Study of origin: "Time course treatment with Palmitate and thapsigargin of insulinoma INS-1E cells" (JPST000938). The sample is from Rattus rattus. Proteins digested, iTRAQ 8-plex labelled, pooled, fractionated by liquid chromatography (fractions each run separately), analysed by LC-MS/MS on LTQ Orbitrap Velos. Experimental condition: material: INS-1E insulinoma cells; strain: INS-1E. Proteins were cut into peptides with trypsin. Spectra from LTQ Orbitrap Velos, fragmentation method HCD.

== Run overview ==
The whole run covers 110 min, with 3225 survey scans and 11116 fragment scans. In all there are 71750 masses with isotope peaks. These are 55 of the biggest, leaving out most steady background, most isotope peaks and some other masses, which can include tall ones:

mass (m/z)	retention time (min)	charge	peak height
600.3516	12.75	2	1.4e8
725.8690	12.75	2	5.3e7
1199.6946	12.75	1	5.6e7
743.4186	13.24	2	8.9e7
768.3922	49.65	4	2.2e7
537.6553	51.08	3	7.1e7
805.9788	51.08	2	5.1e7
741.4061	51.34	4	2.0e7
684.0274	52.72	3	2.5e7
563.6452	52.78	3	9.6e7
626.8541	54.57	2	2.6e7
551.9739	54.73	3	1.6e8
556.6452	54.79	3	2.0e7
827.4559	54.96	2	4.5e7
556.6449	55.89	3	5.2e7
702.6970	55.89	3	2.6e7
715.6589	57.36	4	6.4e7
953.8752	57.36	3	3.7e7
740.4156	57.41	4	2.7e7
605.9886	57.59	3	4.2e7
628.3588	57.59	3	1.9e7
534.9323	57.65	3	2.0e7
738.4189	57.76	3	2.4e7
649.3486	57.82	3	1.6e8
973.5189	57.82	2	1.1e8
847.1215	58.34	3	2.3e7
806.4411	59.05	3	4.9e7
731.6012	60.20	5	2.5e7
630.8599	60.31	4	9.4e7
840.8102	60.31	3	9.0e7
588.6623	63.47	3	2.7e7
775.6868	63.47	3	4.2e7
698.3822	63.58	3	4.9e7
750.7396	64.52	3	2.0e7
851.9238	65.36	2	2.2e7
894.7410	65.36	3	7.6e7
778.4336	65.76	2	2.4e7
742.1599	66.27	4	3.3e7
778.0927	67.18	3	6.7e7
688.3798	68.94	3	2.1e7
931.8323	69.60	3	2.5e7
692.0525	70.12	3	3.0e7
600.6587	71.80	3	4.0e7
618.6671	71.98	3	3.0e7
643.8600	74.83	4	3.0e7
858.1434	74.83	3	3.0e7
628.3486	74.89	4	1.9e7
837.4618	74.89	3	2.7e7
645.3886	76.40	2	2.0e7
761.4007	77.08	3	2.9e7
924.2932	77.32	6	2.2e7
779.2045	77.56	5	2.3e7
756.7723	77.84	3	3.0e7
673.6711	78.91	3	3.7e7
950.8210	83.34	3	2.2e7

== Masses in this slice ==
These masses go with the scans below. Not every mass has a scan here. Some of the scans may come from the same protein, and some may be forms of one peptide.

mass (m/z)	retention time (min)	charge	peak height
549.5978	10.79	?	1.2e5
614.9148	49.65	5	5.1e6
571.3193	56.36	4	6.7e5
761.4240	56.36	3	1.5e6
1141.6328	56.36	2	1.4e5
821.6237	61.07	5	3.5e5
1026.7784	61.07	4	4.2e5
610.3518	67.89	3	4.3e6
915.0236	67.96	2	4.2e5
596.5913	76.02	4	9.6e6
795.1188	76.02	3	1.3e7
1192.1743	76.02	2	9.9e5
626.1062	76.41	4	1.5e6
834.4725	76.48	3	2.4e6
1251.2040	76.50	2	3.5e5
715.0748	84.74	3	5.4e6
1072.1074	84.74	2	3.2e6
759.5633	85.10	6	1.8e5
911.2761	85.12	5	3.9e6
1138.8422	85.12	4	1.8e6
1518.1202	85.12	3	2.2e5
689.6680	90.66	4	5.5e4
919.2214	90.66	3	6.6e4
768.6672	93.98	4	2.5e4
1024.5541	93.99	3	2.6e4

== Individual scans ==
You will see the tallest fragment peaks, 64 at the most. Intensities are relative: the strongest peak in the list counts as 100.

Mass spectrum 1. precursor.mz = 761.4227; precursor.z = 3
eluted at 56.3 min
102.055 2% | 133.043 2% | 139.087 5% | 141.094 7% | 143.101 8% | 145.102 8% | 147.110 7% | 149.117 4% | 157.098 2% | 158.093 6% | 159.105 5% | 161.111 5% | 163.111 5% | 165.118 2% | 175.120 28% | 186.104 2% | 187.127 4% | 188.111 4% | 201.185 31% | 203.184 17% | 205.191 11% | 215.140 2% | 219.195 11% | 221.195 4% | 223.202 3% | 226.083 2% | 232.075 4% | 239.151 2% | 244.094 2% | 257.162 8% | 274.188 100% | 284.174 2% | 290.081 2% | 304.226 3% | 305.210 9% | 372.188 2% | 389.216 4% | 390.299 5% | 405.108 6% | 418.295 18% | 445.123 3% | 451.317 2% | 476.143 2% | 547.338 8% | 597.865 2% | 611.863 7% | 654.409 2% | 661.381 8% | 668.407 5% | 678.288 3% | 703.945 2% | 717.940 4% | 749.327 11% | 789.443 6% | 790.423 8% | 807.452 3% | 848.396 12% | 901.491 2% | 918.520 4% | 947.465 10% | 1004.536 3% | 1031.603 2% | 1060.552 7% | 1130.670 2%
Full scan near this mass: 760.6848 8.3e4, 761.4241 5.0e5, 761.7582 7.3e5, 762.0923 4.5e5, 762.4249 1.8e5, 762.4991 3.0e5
ID: [+304.2054]-IENEK[+304.2054]LVVAC[+57.0215]EDVR
Probability correct: 99%
Protein: Thyroid hormone receptor interactor 11 (Trip11, A0A8I5ZKA2, Rattus norvegicus)
Peak annotations:
y1+: 175.120
y2+: 274.188
y3+: 389.216
y5+: 678.288
y6+: 749.327
y7+: 848.396
y8+: 947.465
y9+: 1060.552
b1+: 418.295
b2+: 547.338
b3+: 661.381
b4+: 790.423
b5++: 611.863
b6++: 668.407
b7++: 717.940
y1-NH3+: 158.093
y2-NH3+: 257.162
y3-NH3+: 372.188
y3-H2O++: 186.104
a1+: 390.299
int(EN-H2O): 226.083
int(AC[+57.0215]): 232.075
int(EN): 244.094
int(C[+57.0215]E): 290.081
int(C[+57.0215]ED): 405.108
int(AC[+57.0215]ED): 476.143
imm. E: 102.055
imm. C(cam): 133.043
whole tag: 305.210

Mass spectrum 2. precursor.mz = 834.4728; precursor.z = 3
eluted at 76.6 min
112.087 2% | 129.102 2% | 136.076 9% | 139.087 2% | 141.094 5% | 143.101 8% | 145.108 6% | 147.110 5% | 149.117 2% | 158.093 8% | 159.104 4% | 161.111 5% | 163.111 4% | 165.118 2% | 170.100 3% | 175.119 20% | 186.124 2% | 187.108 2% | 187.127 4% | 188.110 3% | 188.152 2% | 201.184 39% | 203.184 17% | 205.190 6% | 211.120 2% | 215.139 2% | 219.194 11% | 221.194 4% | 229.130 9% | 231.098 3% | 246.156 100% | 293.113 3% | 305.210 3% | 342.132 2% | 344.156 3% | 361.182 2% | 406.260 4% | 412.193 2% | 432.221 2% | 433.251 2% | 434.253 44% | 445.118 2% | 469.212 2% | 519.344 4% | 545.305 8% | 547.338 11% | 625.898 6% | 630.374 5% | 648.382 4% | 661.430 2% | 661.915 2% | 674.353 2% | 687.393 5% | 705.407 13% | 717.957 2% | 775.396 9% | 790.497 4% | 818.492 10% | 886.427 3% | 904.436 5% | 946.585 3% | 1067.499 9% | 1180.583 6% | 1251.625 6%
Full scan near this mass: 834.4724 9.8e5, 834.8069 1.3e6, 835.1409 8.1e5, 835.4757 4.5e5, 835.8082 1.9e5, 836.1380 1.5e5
ID: [+304.2054]-ELTGLK[+304.2054]ALYETELADAR
Probability correct: 99%
Protein: Lamin-B1 (Lmnb1, P70615, Rattus norvegicus)
Peak annotations:
y1+: 175.119
y2+: 246.156
y3+: 361.182
y4+: 432.221
y5+: 545.305
y6+: 674.353
y7+: 775.396
y8+: 904.436
y9+: 1067.499
y10+: 1180.583
y11+: 1251.625
b1+: 434.253
b2+: 547.338
b3+: 648.382
b4+: 705.407
b5+: 818.492
b6++: 625.898
b8++: 717.957
y1-NH3+: 158.093
y2-NH3+: 229.130
y3-NH3+: 344.156
y8-H2O+: 886.427
b3-H2O+: 630.374
b4-H2O+: 687.393
b9-H2O++: 790.497
a1+: 406.260
a2+: 519.344
int(LT): 215.139
int(ET): 231.098
int(YE): 293.113
imm. R-NH3: 112.087
imm. Y: 136.076
whole tag: 305.210

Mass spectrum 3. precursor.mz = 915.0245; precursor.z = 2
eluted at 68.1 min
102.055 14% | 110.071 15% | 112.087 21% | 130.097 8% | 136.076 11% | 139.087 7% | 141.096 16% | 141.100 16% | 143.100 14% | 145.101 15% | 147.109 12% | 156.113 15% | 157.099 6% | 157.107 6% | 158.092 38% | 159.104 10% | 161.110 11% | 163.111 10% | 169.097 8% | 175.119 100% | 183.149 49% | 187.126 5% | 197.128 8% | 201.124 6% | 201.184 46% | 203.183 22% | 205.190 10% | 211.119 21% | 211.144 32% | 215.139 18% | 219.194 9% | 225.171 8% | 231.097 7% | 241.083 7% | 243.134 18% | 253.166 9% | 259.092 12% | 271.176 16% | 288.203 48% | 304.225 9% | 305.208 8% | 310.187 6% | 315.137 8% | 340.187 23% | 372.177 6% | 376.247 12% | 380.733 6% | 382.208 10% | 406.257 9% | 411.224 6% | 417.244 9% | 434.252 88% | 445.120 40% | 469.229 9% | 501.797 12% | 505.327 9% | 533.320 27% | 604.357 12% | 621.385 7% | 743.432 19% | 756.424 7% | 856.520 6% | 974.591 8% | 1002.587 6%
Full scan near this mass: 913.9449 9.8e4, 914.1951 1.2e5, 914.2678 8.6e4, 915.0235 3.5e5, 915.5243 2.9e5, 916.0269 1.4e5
ID: [+304.2054]-EVARLEAPLEELR
Probability correct: 99%
Protein: 26S proteasome non-ATPase regulatory subunit 5 (Psmd5, G3V8G2, Rattus norvegicus)
Peak annotations:
y1+: 175.119
y2+: 288.203
y3+: 417.244
y6+: 756.424
b1+: 434.252
b2+: 533.320
b3+: 604.357
b6+: 1002.587
b6++: 501.797
y1-H2O+: 157.107
y1-NH3+: 158.092
y2-NH3+: 271.176
b4-NH3+: 743.432
b5-NH3+: 856.520
a1+: 406.257
a2+: 505.327
a6+: 974.591
int(PLE): 340.187
int(LEE): 372.177
int(LEAP): 411.224
int(PLEE): 469.229
imm. E: 102.055
imm. R-NH3: 112.087
whole tag: 305.208

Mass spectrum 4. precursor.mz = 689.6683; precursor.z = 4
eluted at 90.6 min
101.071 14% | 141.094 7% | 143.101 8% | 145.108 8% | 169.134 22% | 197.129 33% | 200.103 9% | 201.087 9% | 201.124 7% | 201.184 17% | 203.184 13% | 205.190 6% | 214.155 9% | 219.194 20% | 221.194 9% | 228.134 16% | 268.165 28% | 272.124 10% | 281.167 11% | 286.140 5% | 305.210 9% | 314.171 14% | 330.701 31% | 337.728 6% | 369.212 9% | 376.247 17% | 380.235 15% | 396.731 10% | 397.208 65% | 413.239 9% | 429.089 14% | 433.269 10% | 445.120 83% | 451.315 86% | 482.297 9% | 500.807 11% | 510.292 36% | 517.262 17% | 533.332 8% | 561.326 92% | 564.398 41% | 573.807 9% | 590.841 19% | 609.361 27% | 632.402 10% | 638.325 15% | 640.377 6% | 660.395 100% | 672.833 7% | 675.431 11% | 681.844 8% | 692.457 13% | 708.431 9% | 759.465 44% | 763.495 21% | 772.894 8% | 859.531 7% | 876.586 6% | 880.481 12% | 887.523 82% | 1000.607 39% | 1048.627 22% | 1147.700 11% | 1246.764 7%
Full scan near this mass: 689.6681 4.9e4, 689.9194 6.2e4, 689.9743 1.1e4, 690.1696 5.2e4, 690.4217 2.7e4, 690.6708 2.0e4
ID: [+304.2054]-AGQVVQIPVAEIVVGDIAQIK[+304.2054]
Probability correct: 99%
Protein: Plasma membrane calcium-transporting ATPase 2 (Atp2b2, P11506, Rattus norvegicus)
Peak annotations:
y1+: 451.315
y2+: 564.398
y3+: 692.457
y4+: 763.495
y5+: 876.586
y7+: 1048.627
y8+: 1147.700
y9+: 1246.764
b1+: 376.247
b2+: 433.269
b3+: 561.326
b4+: 660.395
b5+: 759.465
b6+: 887.523
b7+: 1000.607
y3-NH3+: 675.431
a3+: 533.332
a4+: 632.402
a6+: 859.531
int(PV-CO): 169.134
int(PV): 197.129
int(AQ): 200.103
int(AE): 201.087
int(QV): 228.134
int(PVA): 268.165
int(VGD): 272.124
int(GDI): 286.140
int(AEI): 314.171
int(PVAE): 397.208
int(VAEI): 413.239
int(PVAEI): 510.292
int(PVAEIV): 609.361
imm. Q: 101.071
whole tag: 305.210

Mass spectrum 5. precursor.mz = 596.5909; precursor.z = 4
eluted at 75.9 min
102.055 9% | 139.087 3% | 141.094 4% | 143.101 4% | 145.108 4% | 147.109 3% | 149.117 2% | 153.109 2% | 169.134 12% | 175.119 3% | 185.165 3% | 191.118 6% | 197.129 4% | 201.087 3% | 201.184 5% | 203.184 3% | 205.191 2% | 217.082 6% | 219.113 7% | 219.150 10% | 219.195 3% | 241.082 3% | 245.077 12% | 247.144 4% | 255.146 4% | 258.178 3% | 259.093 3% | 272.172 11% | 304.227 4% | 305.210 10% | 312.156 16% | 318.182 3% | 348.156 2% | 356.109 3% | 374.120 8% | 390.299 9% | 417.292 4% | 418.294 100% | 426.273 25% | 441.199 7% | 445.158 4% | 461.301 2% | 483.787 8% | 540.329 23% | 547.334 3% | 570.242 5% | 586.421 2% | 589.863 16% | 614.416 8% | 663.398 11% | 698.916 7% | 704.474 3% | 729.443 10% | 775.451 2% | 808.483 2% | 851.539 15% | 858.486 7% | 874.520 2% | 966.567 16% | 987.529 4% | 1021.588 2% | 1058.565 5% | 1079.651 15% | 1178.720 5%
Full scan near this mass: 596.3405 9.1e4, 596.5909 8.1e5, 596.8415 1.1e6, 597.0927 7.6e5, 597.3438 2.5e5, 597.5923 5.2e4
ID: [+304.2054]-LPVDEEAFVIDFK[+304.2054]PR
Probability correct: 99%
Protein: Peptidylglycine alpha-amidating monooxygenase (Pam, P14925, Rattus norvegicus)
Peak annotations:
y1+: 175.119
y2+: 272.172
y3+: 704.474
y4+: 851.539
y4++: 426.273
y5+: 966.567
y5++: 483.787
y6+: 1079.651
y6++: 540.329
y7+: 1178.720
y7++: 589.863
y8++: 663.398
y9++: 698.916
b1+: 418.294
b3+: 614.416
b4+: 729.443
b5+: 858.486
b6+: 987.529
b7+: 1058.565
y2-NH3+: 255.146
a1+: 390.299
a3+: 586.421
int(PV-CO): 169.134
int(AF-CO): 191.118
int(PV): 197.129
int(EA): 201.087
int(DE-CO): 217.082
int(AF): 219.113
int(FV-CO): 219.150
int(EE-H2O): 241.082
int(DE): 245.077
int(FV): 247.144
int(EE): 259.093
int(PVD): 312.156
int(AFV): 318.182
int(EAF): 348.156
int(DEE-H2O): 356.109
int(DEE): 374.120
int(PVDE): 441.199
int(DEEA): 445.158
int(PVDEE): 570.242
int(IDFK[+304.2054]): 808.483
imm. E: 102.055
whole tag: 305.210

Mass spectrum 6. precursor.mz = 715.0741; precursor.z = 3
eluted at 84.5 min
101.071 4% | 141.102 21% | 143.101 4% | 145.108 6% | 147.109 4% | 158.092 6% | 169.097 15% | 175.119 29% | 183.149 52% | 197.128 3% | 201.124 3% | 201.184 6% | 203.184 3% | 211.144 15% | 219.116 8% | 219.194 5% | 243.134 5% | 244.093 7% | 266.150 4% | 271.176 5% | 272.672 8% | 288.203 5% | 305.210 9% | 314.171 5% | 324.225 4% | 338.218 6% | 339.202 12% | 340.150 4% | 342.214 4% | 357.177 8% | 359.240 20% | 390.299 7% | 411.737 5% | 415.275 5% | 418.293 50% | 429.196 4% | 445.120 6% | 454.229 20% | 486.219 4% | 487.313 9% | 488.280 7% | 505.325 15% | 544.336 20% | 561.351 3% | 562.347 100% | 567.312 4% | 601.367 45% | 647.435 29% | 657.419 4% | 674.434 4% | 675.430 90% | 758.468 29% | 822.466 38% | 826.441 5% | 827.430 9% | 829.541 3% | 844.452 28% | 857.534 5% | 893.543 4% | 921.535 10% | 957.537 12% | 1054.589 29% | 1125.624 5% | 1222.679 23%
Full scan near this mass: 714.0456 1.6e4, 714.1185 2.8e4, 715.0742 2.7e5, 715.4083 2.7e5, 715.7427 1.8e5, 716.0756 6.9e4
ID: [+304.2054]-LSGIM[+15.9949]VPAPIQDLEALR
Probability correct: 99%
Protein: Ataxin-10 (Atxn10, Q9ER24, Rattus norvegicus)
Peak annotations:
y1+: 175.119
y2+: 288.203
y3+: 359.240
y4+: 488.280
y5+: 601.367
y7+: 844.452
y8+: 957.537
y9+: 1054.589
y10+: 1125.624
y11+: 1222.679
b1+: 418.293
b2+: 505.325
b3+: 562.347
b4+: 675.430
b5+: 822.466
b6+: 921.535
y1-NH3+: 158.092
y2-NH3+: 271.176
y3-NH3+: 342.214
y7-H2O+: 826.441
y7-NH3+: 827.430
b2-H2O+: 487.313
b3-H2O+: 544.336
b4-H2O+: 657.419
b5-CH4SO+: 758.468
b6-CH4SO+: 857.534
a1+: 390.299
a4+: 647.435
a6+: 893.543
int(PA-CO): 141.102
int(PA): 169.097
int(PI-CO): 183.149
int(VP): 197.128
int(PI): 211.144
int(LE): 243.134
int(QD): 244.093
int(PAP): 266.150
int(LEA): 314.171
int(PIQ): 339.202
int(IQD): 357.177
int(DLEA): 429.196
int(PIQD): 454.229
int(QDLE): 486.219
int(PIQDL): 567.312
imm. Q: 101.071
whole tag: 305.210

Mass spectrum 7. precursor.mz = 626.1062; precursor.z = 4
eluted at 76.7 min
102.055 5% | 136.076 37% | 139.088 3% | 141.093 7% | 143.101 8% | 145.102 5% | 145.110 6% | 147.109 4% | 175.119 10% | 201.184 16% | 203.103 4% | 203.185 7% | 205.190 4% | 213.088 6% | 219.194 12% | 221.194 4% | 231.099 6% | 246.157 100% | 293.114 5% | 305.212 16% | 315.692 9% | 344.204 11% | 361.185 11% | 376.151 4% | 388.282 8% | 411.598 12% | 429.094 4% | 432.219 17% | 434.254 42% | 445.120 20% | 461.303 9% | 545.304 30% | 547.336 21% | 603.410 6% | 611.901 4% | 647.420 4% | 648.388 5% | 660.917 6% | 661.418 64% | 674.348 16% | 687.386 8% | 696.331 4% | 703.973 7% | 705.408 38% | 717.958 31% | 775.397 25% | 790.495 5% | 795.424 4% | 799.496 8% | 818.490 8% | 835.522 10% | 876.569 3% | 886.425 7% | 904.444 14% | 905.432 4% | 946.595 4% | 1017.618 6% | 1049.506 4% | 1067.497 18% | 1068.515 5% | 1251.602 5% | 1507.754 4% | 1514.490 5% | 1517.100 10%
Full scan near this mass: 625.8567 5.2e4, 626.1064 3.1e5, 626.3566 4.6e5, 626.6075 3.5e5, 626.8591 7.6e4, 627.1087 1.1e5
Same neutral mass as scan 2, at another charge and at about the same time. Recurring here: that scan's y3+, y4+, y5+, y6+, y7+, y8+, y9+ and y11+.
ID: [+304.2054]-ELTGLK[+304.2054]ALYETELADAR
Probability correct: 99%
Protein: Lamin-B1 (Lmnb1, P70615, Rattus norvegicus)
Peak annotations:
y1+: 175.119
y2+: 246.157
y3+: 361.185
y4+: 432.219
y5+: 545.304
y6+: 674.348
y7+: 775.397
y8+: 904.444
y9+: 1067.497
y11+: 1251.602
b1+: 434.254
b2+: 547.336
b3+: 648.388
b4+: 705.408
b5+: 818.490
b7++: 661.418
b8++: 717.958
b9++: 799.496
y8-H2O+: 886.425
y9-H2O+: 1049.506
b4-H2O+: 687.386
b9-H2O++: 790.495
int(ET-CO): 203.103
int(ET-H2O): 213.088
int(ET): 231.099
int(YE): 293.114
int(GLK[+304.2054]): 603.410
imm. E: 102.055
imm. Y: 136.076
whole tag: 305.212
y9+ M+1: 1068.515

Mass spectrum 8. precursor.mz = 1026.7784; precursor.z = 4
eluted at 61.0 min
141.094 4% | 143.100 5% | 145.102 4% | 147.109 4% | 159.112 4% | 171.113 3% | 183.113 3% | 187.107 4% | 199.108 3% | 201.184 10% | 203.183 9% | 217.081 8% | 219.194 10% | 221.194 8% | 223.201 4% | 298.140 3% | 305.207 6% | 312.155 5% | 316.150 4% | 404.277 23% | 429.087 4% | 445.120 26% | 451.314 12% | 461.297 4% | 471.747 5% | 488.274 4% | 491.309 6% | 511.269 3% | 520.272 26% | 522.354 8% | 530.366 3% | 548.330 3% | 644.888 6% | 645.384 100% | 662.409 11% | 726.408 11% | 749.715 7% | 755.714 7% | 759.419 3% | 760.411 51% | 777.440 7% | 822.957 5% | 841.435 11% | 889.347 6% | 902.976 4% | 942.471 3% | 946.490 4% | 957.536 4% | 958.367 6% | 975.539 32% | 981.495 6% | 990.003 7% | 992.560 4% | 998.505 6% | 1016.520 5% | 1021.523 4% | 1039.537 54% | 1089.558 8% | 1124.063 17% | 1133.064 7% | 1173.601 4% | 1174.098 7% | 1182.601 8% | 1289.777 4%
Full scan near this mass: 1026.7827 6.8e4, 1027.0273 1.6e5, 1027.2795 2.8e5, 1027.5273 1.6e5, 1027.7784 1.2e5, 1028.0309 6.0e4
ID: [+304.2054]-VSGPDPK[+304.2054]PGSNC[+57.0215]SSAQSVLSEVSSVPTN[+0.9840]GM[+15.9949]AK[+304.2054]
Probability correct: 90%
Protein: Ubiquitin-like modifier-activating enzyme 1 (Uba1, Q5U300, Rattus norvegicus)
Peak annotations:
y1+: 451.314
y2+: 522.354
y4+: 726.408
y5+: 841.435
y6+: 942.471
y6++: 471.747
y7+: 1039.537
y7++: 520.272
b1+: 404.277
b2+: 491.309
b3+: 548.330
b4+: 645.384
b5+: 760.411
b7+: 1289.777
b11++: 822.957
b12++: 902.976
b13++: 946.490
b14++: 990.003
b16++: 1089.558
b17++: 1133.064
b18++: 1182.601
y4-CH4SO+: 662.409
y5-CH4SO+: 777.440
y7-CH4SO+: 975.539
y7-H2O+: 1021.523
y7-CH4SO++: 488.274
y7-H2O++: 511.269
b14-NH3++: 981.495
b15-H2O++: 1016.520
b17-H2O++: 1124.063
b18-H2O++: 1173.601
b18-NH3++: 1174.098
int(SV-CO): 159.112
int(PT-CO): 171.113
int(SV): 187.107
int(PT): 199.108
int(SE): 217.081
int(SEV-H2O): 298.140
int(SEV): 316.150
int(PK[+304.2054]): 530.366
whole tag: 305.207

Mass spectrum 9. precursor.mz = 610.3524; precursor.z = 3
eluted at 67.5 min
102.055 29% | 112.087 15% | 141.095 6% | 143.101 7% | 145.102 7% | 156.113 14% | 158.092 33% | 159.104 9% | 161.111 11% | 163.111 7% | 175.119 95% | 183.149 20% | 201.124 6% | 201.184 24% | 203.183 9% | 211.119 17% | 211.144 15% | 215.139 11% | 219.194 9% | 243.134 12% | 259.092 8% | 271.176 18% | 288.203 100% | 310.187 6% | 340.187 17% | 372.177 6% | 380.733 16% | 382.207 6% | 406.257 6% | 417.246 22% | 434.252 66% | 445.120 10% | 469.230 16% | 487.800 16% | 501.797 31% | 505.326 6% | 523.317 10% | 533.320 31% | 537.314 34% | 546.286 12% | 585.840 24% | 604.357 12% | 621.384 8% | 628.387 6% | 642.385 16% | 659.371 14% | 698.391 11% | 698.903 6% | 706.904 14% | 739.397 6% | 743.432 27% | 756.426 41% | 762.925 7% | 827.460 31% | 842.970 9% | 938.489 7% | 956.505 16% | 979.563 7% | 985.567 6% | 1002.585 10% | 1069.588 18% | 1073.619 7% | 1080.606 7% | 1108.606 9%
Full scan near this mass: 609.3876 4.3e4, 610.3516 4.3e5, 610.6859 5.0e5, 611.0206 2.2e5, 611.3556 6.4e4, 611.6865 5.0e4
The same neutral mass as scan 3, in a different charge state. Recurring here: scan 3's b2+, b3+, b6+, b6++, y1+, y2+, y3+ and y6+.
ID: [+304.2054]-EVARLEAPLEELR
Probability correct: 99%
Protein: 26S proteasome non-ATPase regulatory subunit 5 (Psmd5, G3V8G2, Rattus norvegicus)
Peak annotations:
y1+: 175.119
y2+: 288.203
y3+: 417.246
y4+: 546.286
y5+: 659.371
y6+: 756.426
y7+: 827.460
y8+: 956.505
y9+: 1069.588
y12++: 698.391
b1+: 434.252
b2+: 533.320
b3+: 604.357
b4++: 380.733
b6+: 1002.585
b6++: 501.797
b7+: 1073.619
b7++: 537.314
b8++: 585.840
b9++: 642.385
b10++: 706.904
y1-NH3+: 158.092
y2-NH3+: 271.176
y6-NH3+: 739.397
y8-H2O+: 938.489
b4-NH3+: 743.432
b6-NH3+: 985.567
b11-NH3++: 762.925
a1+: 406.257
a2+: 505.326
int(PL-CO): 183.149
int(PL): 211.144
int(LE-CO): 215.139
int(LE): 243.134
int(EE): 259.092
int(PLE): 340.187
int(LEE): 372.177
int(PLEE): 469.230
imm. E: 102.055
imm. R-NH3: 112.087
y12++ M+1: 698.903

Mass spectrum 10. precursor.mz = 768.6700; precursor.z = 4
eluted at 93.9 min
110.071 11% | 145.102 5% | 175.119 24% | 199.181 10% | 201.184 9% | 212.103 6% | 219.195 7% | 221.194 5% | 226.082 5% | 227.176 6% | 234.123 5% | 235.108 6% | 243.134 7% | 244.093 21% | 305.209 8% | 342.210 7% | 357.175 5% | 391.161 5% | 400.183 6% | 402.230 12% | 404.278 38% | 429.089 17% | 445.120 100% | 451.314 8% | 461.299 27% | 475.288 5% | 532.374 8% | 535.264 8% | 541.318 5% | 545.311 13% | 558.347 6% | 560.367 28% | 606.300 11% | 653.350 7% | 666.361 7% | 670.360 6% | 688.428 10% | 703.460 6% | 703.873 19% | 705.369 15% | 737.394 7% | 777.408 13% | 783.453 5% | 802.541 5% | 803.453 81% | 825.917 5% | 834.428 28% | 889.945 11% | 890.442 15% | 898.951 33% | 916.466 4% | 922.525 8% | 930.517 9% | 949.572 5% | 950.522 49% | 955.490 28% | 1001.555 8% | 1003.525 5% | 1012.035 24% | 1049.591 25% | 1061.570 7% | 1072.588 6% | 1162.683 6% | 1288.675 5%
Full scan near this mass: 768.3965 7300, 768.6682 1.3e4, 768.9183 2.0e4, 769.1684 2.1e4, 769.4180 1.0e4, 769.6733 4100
ID: [+304.2054]-VGVQDFVLLENFTSEAAFIENLRR
Probability correct: 90%
Protein: Unconventional myosin-Ic (Myo1c, Q63355, Rattus norvegicus)
Peak annotations:
y1+: 175.119
y4+: 558.347
y9++: 545.311
y11++: 653.350
y12++: 703.873
y13++: 777.408
y14++: 834.428
y15++: 898.951
y16++: 955.490
y17++: 1012.035
y18++: 1061.570
b1+: 404.278
b2+: 461.299
b3+: 560.367
b4+: 688.428
b5+: 803.453
b6+: 950.522
b7+: 1049.591
b8+: 1162.683
y4-NH3+: 541.318
y5-NH3+: 670.360
y6-NH3+: 783.453
y7-NH3+: 930.517
y8-NH3+: 1001.555
y9-NH3+: 1072.588
y11-NH3+: 1288.675
y14-NH3++: 825.917
y15-H2O++: 889.945
y15-NH3++: 890.442
y17-NH3++: 1003.525
a3+: 532.374
a6+: 922.525
int(LL-CO): 199.181
int(LL): 227.176
int(LE): 243.134
int(QD): 244.093
int(LEN): 357.175
int(QDF): 391.161
int(GVQD): 400.183
whole tag: 305.209

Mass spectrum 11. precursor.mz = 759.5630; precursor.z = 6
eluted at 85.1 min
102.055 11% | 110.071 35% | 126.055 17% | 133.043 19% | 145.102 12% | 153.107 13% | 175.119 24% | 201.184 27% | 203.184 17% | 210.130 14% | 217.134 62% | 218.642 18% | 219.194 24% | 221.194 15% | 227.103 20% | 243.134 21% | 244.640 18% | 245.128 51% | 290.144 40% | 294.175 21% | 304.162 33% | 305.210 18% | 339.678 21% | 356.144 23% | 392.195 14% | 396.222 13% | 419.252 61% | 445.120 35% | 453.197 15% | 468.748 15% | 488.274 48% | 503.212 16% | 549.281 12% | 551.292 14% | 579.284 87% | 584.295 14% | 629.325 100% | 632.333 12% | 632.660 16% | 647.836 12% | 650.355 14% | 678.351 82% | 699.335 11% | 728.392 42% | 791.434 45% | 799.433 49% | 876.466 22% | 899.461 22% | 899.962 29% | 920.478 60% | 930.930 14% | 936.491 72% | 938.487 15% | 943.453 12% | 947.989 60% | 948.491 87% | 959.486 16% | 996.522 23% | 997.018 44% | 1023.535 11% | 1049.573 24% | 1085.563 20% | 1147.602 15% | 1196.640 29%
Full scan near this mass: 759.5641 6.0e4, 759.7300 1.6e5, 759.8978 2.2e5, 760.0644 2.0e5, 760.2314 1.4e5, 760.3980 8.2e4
ID: [+304.2054]-NC[+57.0215]VIELNFGQK[+304.2054]EEPFFPPPEEFVFIHAVPVEER
Probability correct: 99%
Protein: Heterogeneous nuclear ribonucleoprotein U-like protein 2 (Hnrnpul2, A6HZV0, Rattus norvegicus)
Peak annotations:
y1+: 175.119
y2+: 304.162
y5+: 629.325
y6+: 728.392
y7+: 799.433
y8+: 936.491
y8++: 468.748
y9+: 1049.573
y10+: 1196.640
y15++: 899.461
y16++: 947.989
y16+++: 632.333
y17++: 996.522
b1+: 419.252
b2+: 579.284
b3+: 678.351
b4+: 791.434
b5+: 920.478
b7+: 1147.602
b13++: 1085.563
a2+: 551.292
a3+: 650.355
int(PF-CO): 217.134
int(EP): 227.103
int(IE): 243.134
int(PF): 245.128
int(EEP): 356.144
int(PFF): 392.195
int(PPEE): 453.197
int(EEPF): 503.212
int(PPEEFV): 699.335
imm. E: 102.055
imm. H: 110.071
imm. C(cam): 133.043
whole tag: 305.210
y16+++ M+1: 632.660
y15++ M+1: 899.962
y16++ M+1: 948.491
y17++ M+1: 997.018

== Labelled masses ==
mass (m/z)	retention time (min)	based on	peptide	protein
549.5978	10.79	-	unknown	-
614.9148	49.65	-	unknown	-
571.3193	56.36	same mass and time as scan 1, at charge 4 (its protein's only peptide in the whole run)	[+304.2054]-IENEK[+304.2054]LVVAC[+57.0215]EDVR	Trip11 (rests on one peptide)
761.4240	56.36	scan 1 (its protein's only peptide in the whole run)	[+304.2054]-IENEK[+304.2054]LVVAC[+57.0215]EDVR	Trip11 (rests on one peptide)
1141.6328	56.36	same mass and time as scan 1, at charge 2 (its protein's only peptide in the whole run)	[+304.2054]-IENEK[+304.2054]LVVAC[+57.0215]EDVR	Trip11 (rests on one peptide)
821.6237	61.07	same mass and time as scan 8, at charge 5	[+304.2054]-VSGPDPK[+304.2054]PGSNC[+57.0215]SSAQSVLSEVSSVPTN[+0.9840]GM[+15.9949]AK[+304.2054]	Uba1
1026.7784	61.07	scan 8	[+304.2054]-VSGPDPK[+304.2054]PGSNC[+57.0215]SSAQSVLSEVSSVPTN[+0.9840]GM[+15.9949]AK[+304.2054]	Uba1
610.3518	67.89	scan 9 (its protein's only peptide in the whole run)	[+304.2054]-EVARLEAPLEELR	Psmd5 (rests on one peptide)
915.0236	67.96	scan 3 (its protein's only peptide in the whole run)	[+304.2054]-EVARLEAPLEELR	Psmd5 (rests on one peptide)
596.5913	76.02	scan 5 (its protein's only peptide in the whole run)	[+304.2054]-LPVDEEAFVIDFK[+304.2054]PR	Pam (rests on one peptide)
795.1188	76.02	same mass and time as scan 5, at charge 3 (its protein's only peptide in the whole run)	[+304.2054]-LPVDEEAFVIDFK[+304.2054]PR	Pam (rests on one peptide)
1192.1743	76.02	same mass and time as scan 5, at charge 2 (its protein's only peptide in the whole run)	[+304.2054]-LPVDEEAFVIDFK[+304.2054]PR	Pam (rests on one peptide)
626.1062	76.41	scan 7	[+304.2054]-ELTGLK[+304.2054]ALYETELADAR	Lmnb1
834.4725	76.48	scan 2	[+304.2054]-ELTGLK[+304.2054]ALYETELADAR	Lmnb1
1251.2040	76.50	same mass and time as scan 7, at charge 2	[+304.2054]-ELTGLK[+304.2054]ALYETELADAR	Lmnb1
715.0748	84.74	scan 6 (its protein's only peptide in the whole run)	[+304.2054]-LSGIM[+15.9949]VPAPIQDLEALR	Atxn10 (rests on one peptide)
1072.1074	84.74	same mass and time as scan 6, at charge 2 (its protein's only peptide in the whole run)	[+304.2054]-LSGIM[+15.9949]VPAPIQDLEALR	Atxn10 (rests on one peptide)
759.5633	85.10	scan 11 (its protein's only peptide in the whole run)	[+304.2054]-NC[+57.0215]VIELNFGQK[+304.2054]EEPFFPPPEEFVFIHAVPVEER	Hnrnpul2 (rests on one peptide)
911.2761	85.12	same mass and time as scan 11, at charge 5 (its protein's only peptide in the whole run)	[+304.2054]-NC[+57.0215]VIELNFGQK[+304.2054]EEPFFPPPEEFVFIHAVPVEER	Hnrnpul2 (rests on one peptide)
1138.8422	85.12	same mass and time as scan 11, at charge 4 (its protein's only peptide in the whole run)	[+304.2054]-NC[+57.0215]VIELNFGQK[+304.2054]EEPFFPPPEEFVFIHAVPVEER	Hnrnpul2 (rests on one peptide)
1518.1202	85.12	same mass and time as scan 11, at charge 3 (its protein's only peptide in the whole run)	[+304.2054]-NC[+57.0215]VIELNFGQK[+304.2054]EEPFFPPPEEFVFIHAVPVEER	Hnrnpul2 (rests on one peptide)
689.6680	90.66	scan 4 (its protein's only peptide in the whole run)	[+304.2054]-AGQVVQIPVAEIVVGDIAQIK[+304.2054]	Atp2b2 (rests on one peptide)
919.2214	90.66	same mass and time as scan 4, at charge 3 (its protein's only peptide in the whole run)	[+304.2054]-AGQVVQIPVAEIVVGDIAQIK[+304.2054]	Atp2b2 (rests on one peptide)
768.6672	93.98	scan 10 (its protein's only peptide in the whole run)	[+304.2054]-VGVQDFVLLENFTSEAAFIENLRR	Myo1c (rests on one peptide)
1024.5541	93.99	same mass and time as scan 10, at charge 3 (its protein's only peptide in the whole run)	[+304.2054]-VGVQDFVLLENFTSEAAFIENLRR	Myo1c (rests on one peptide)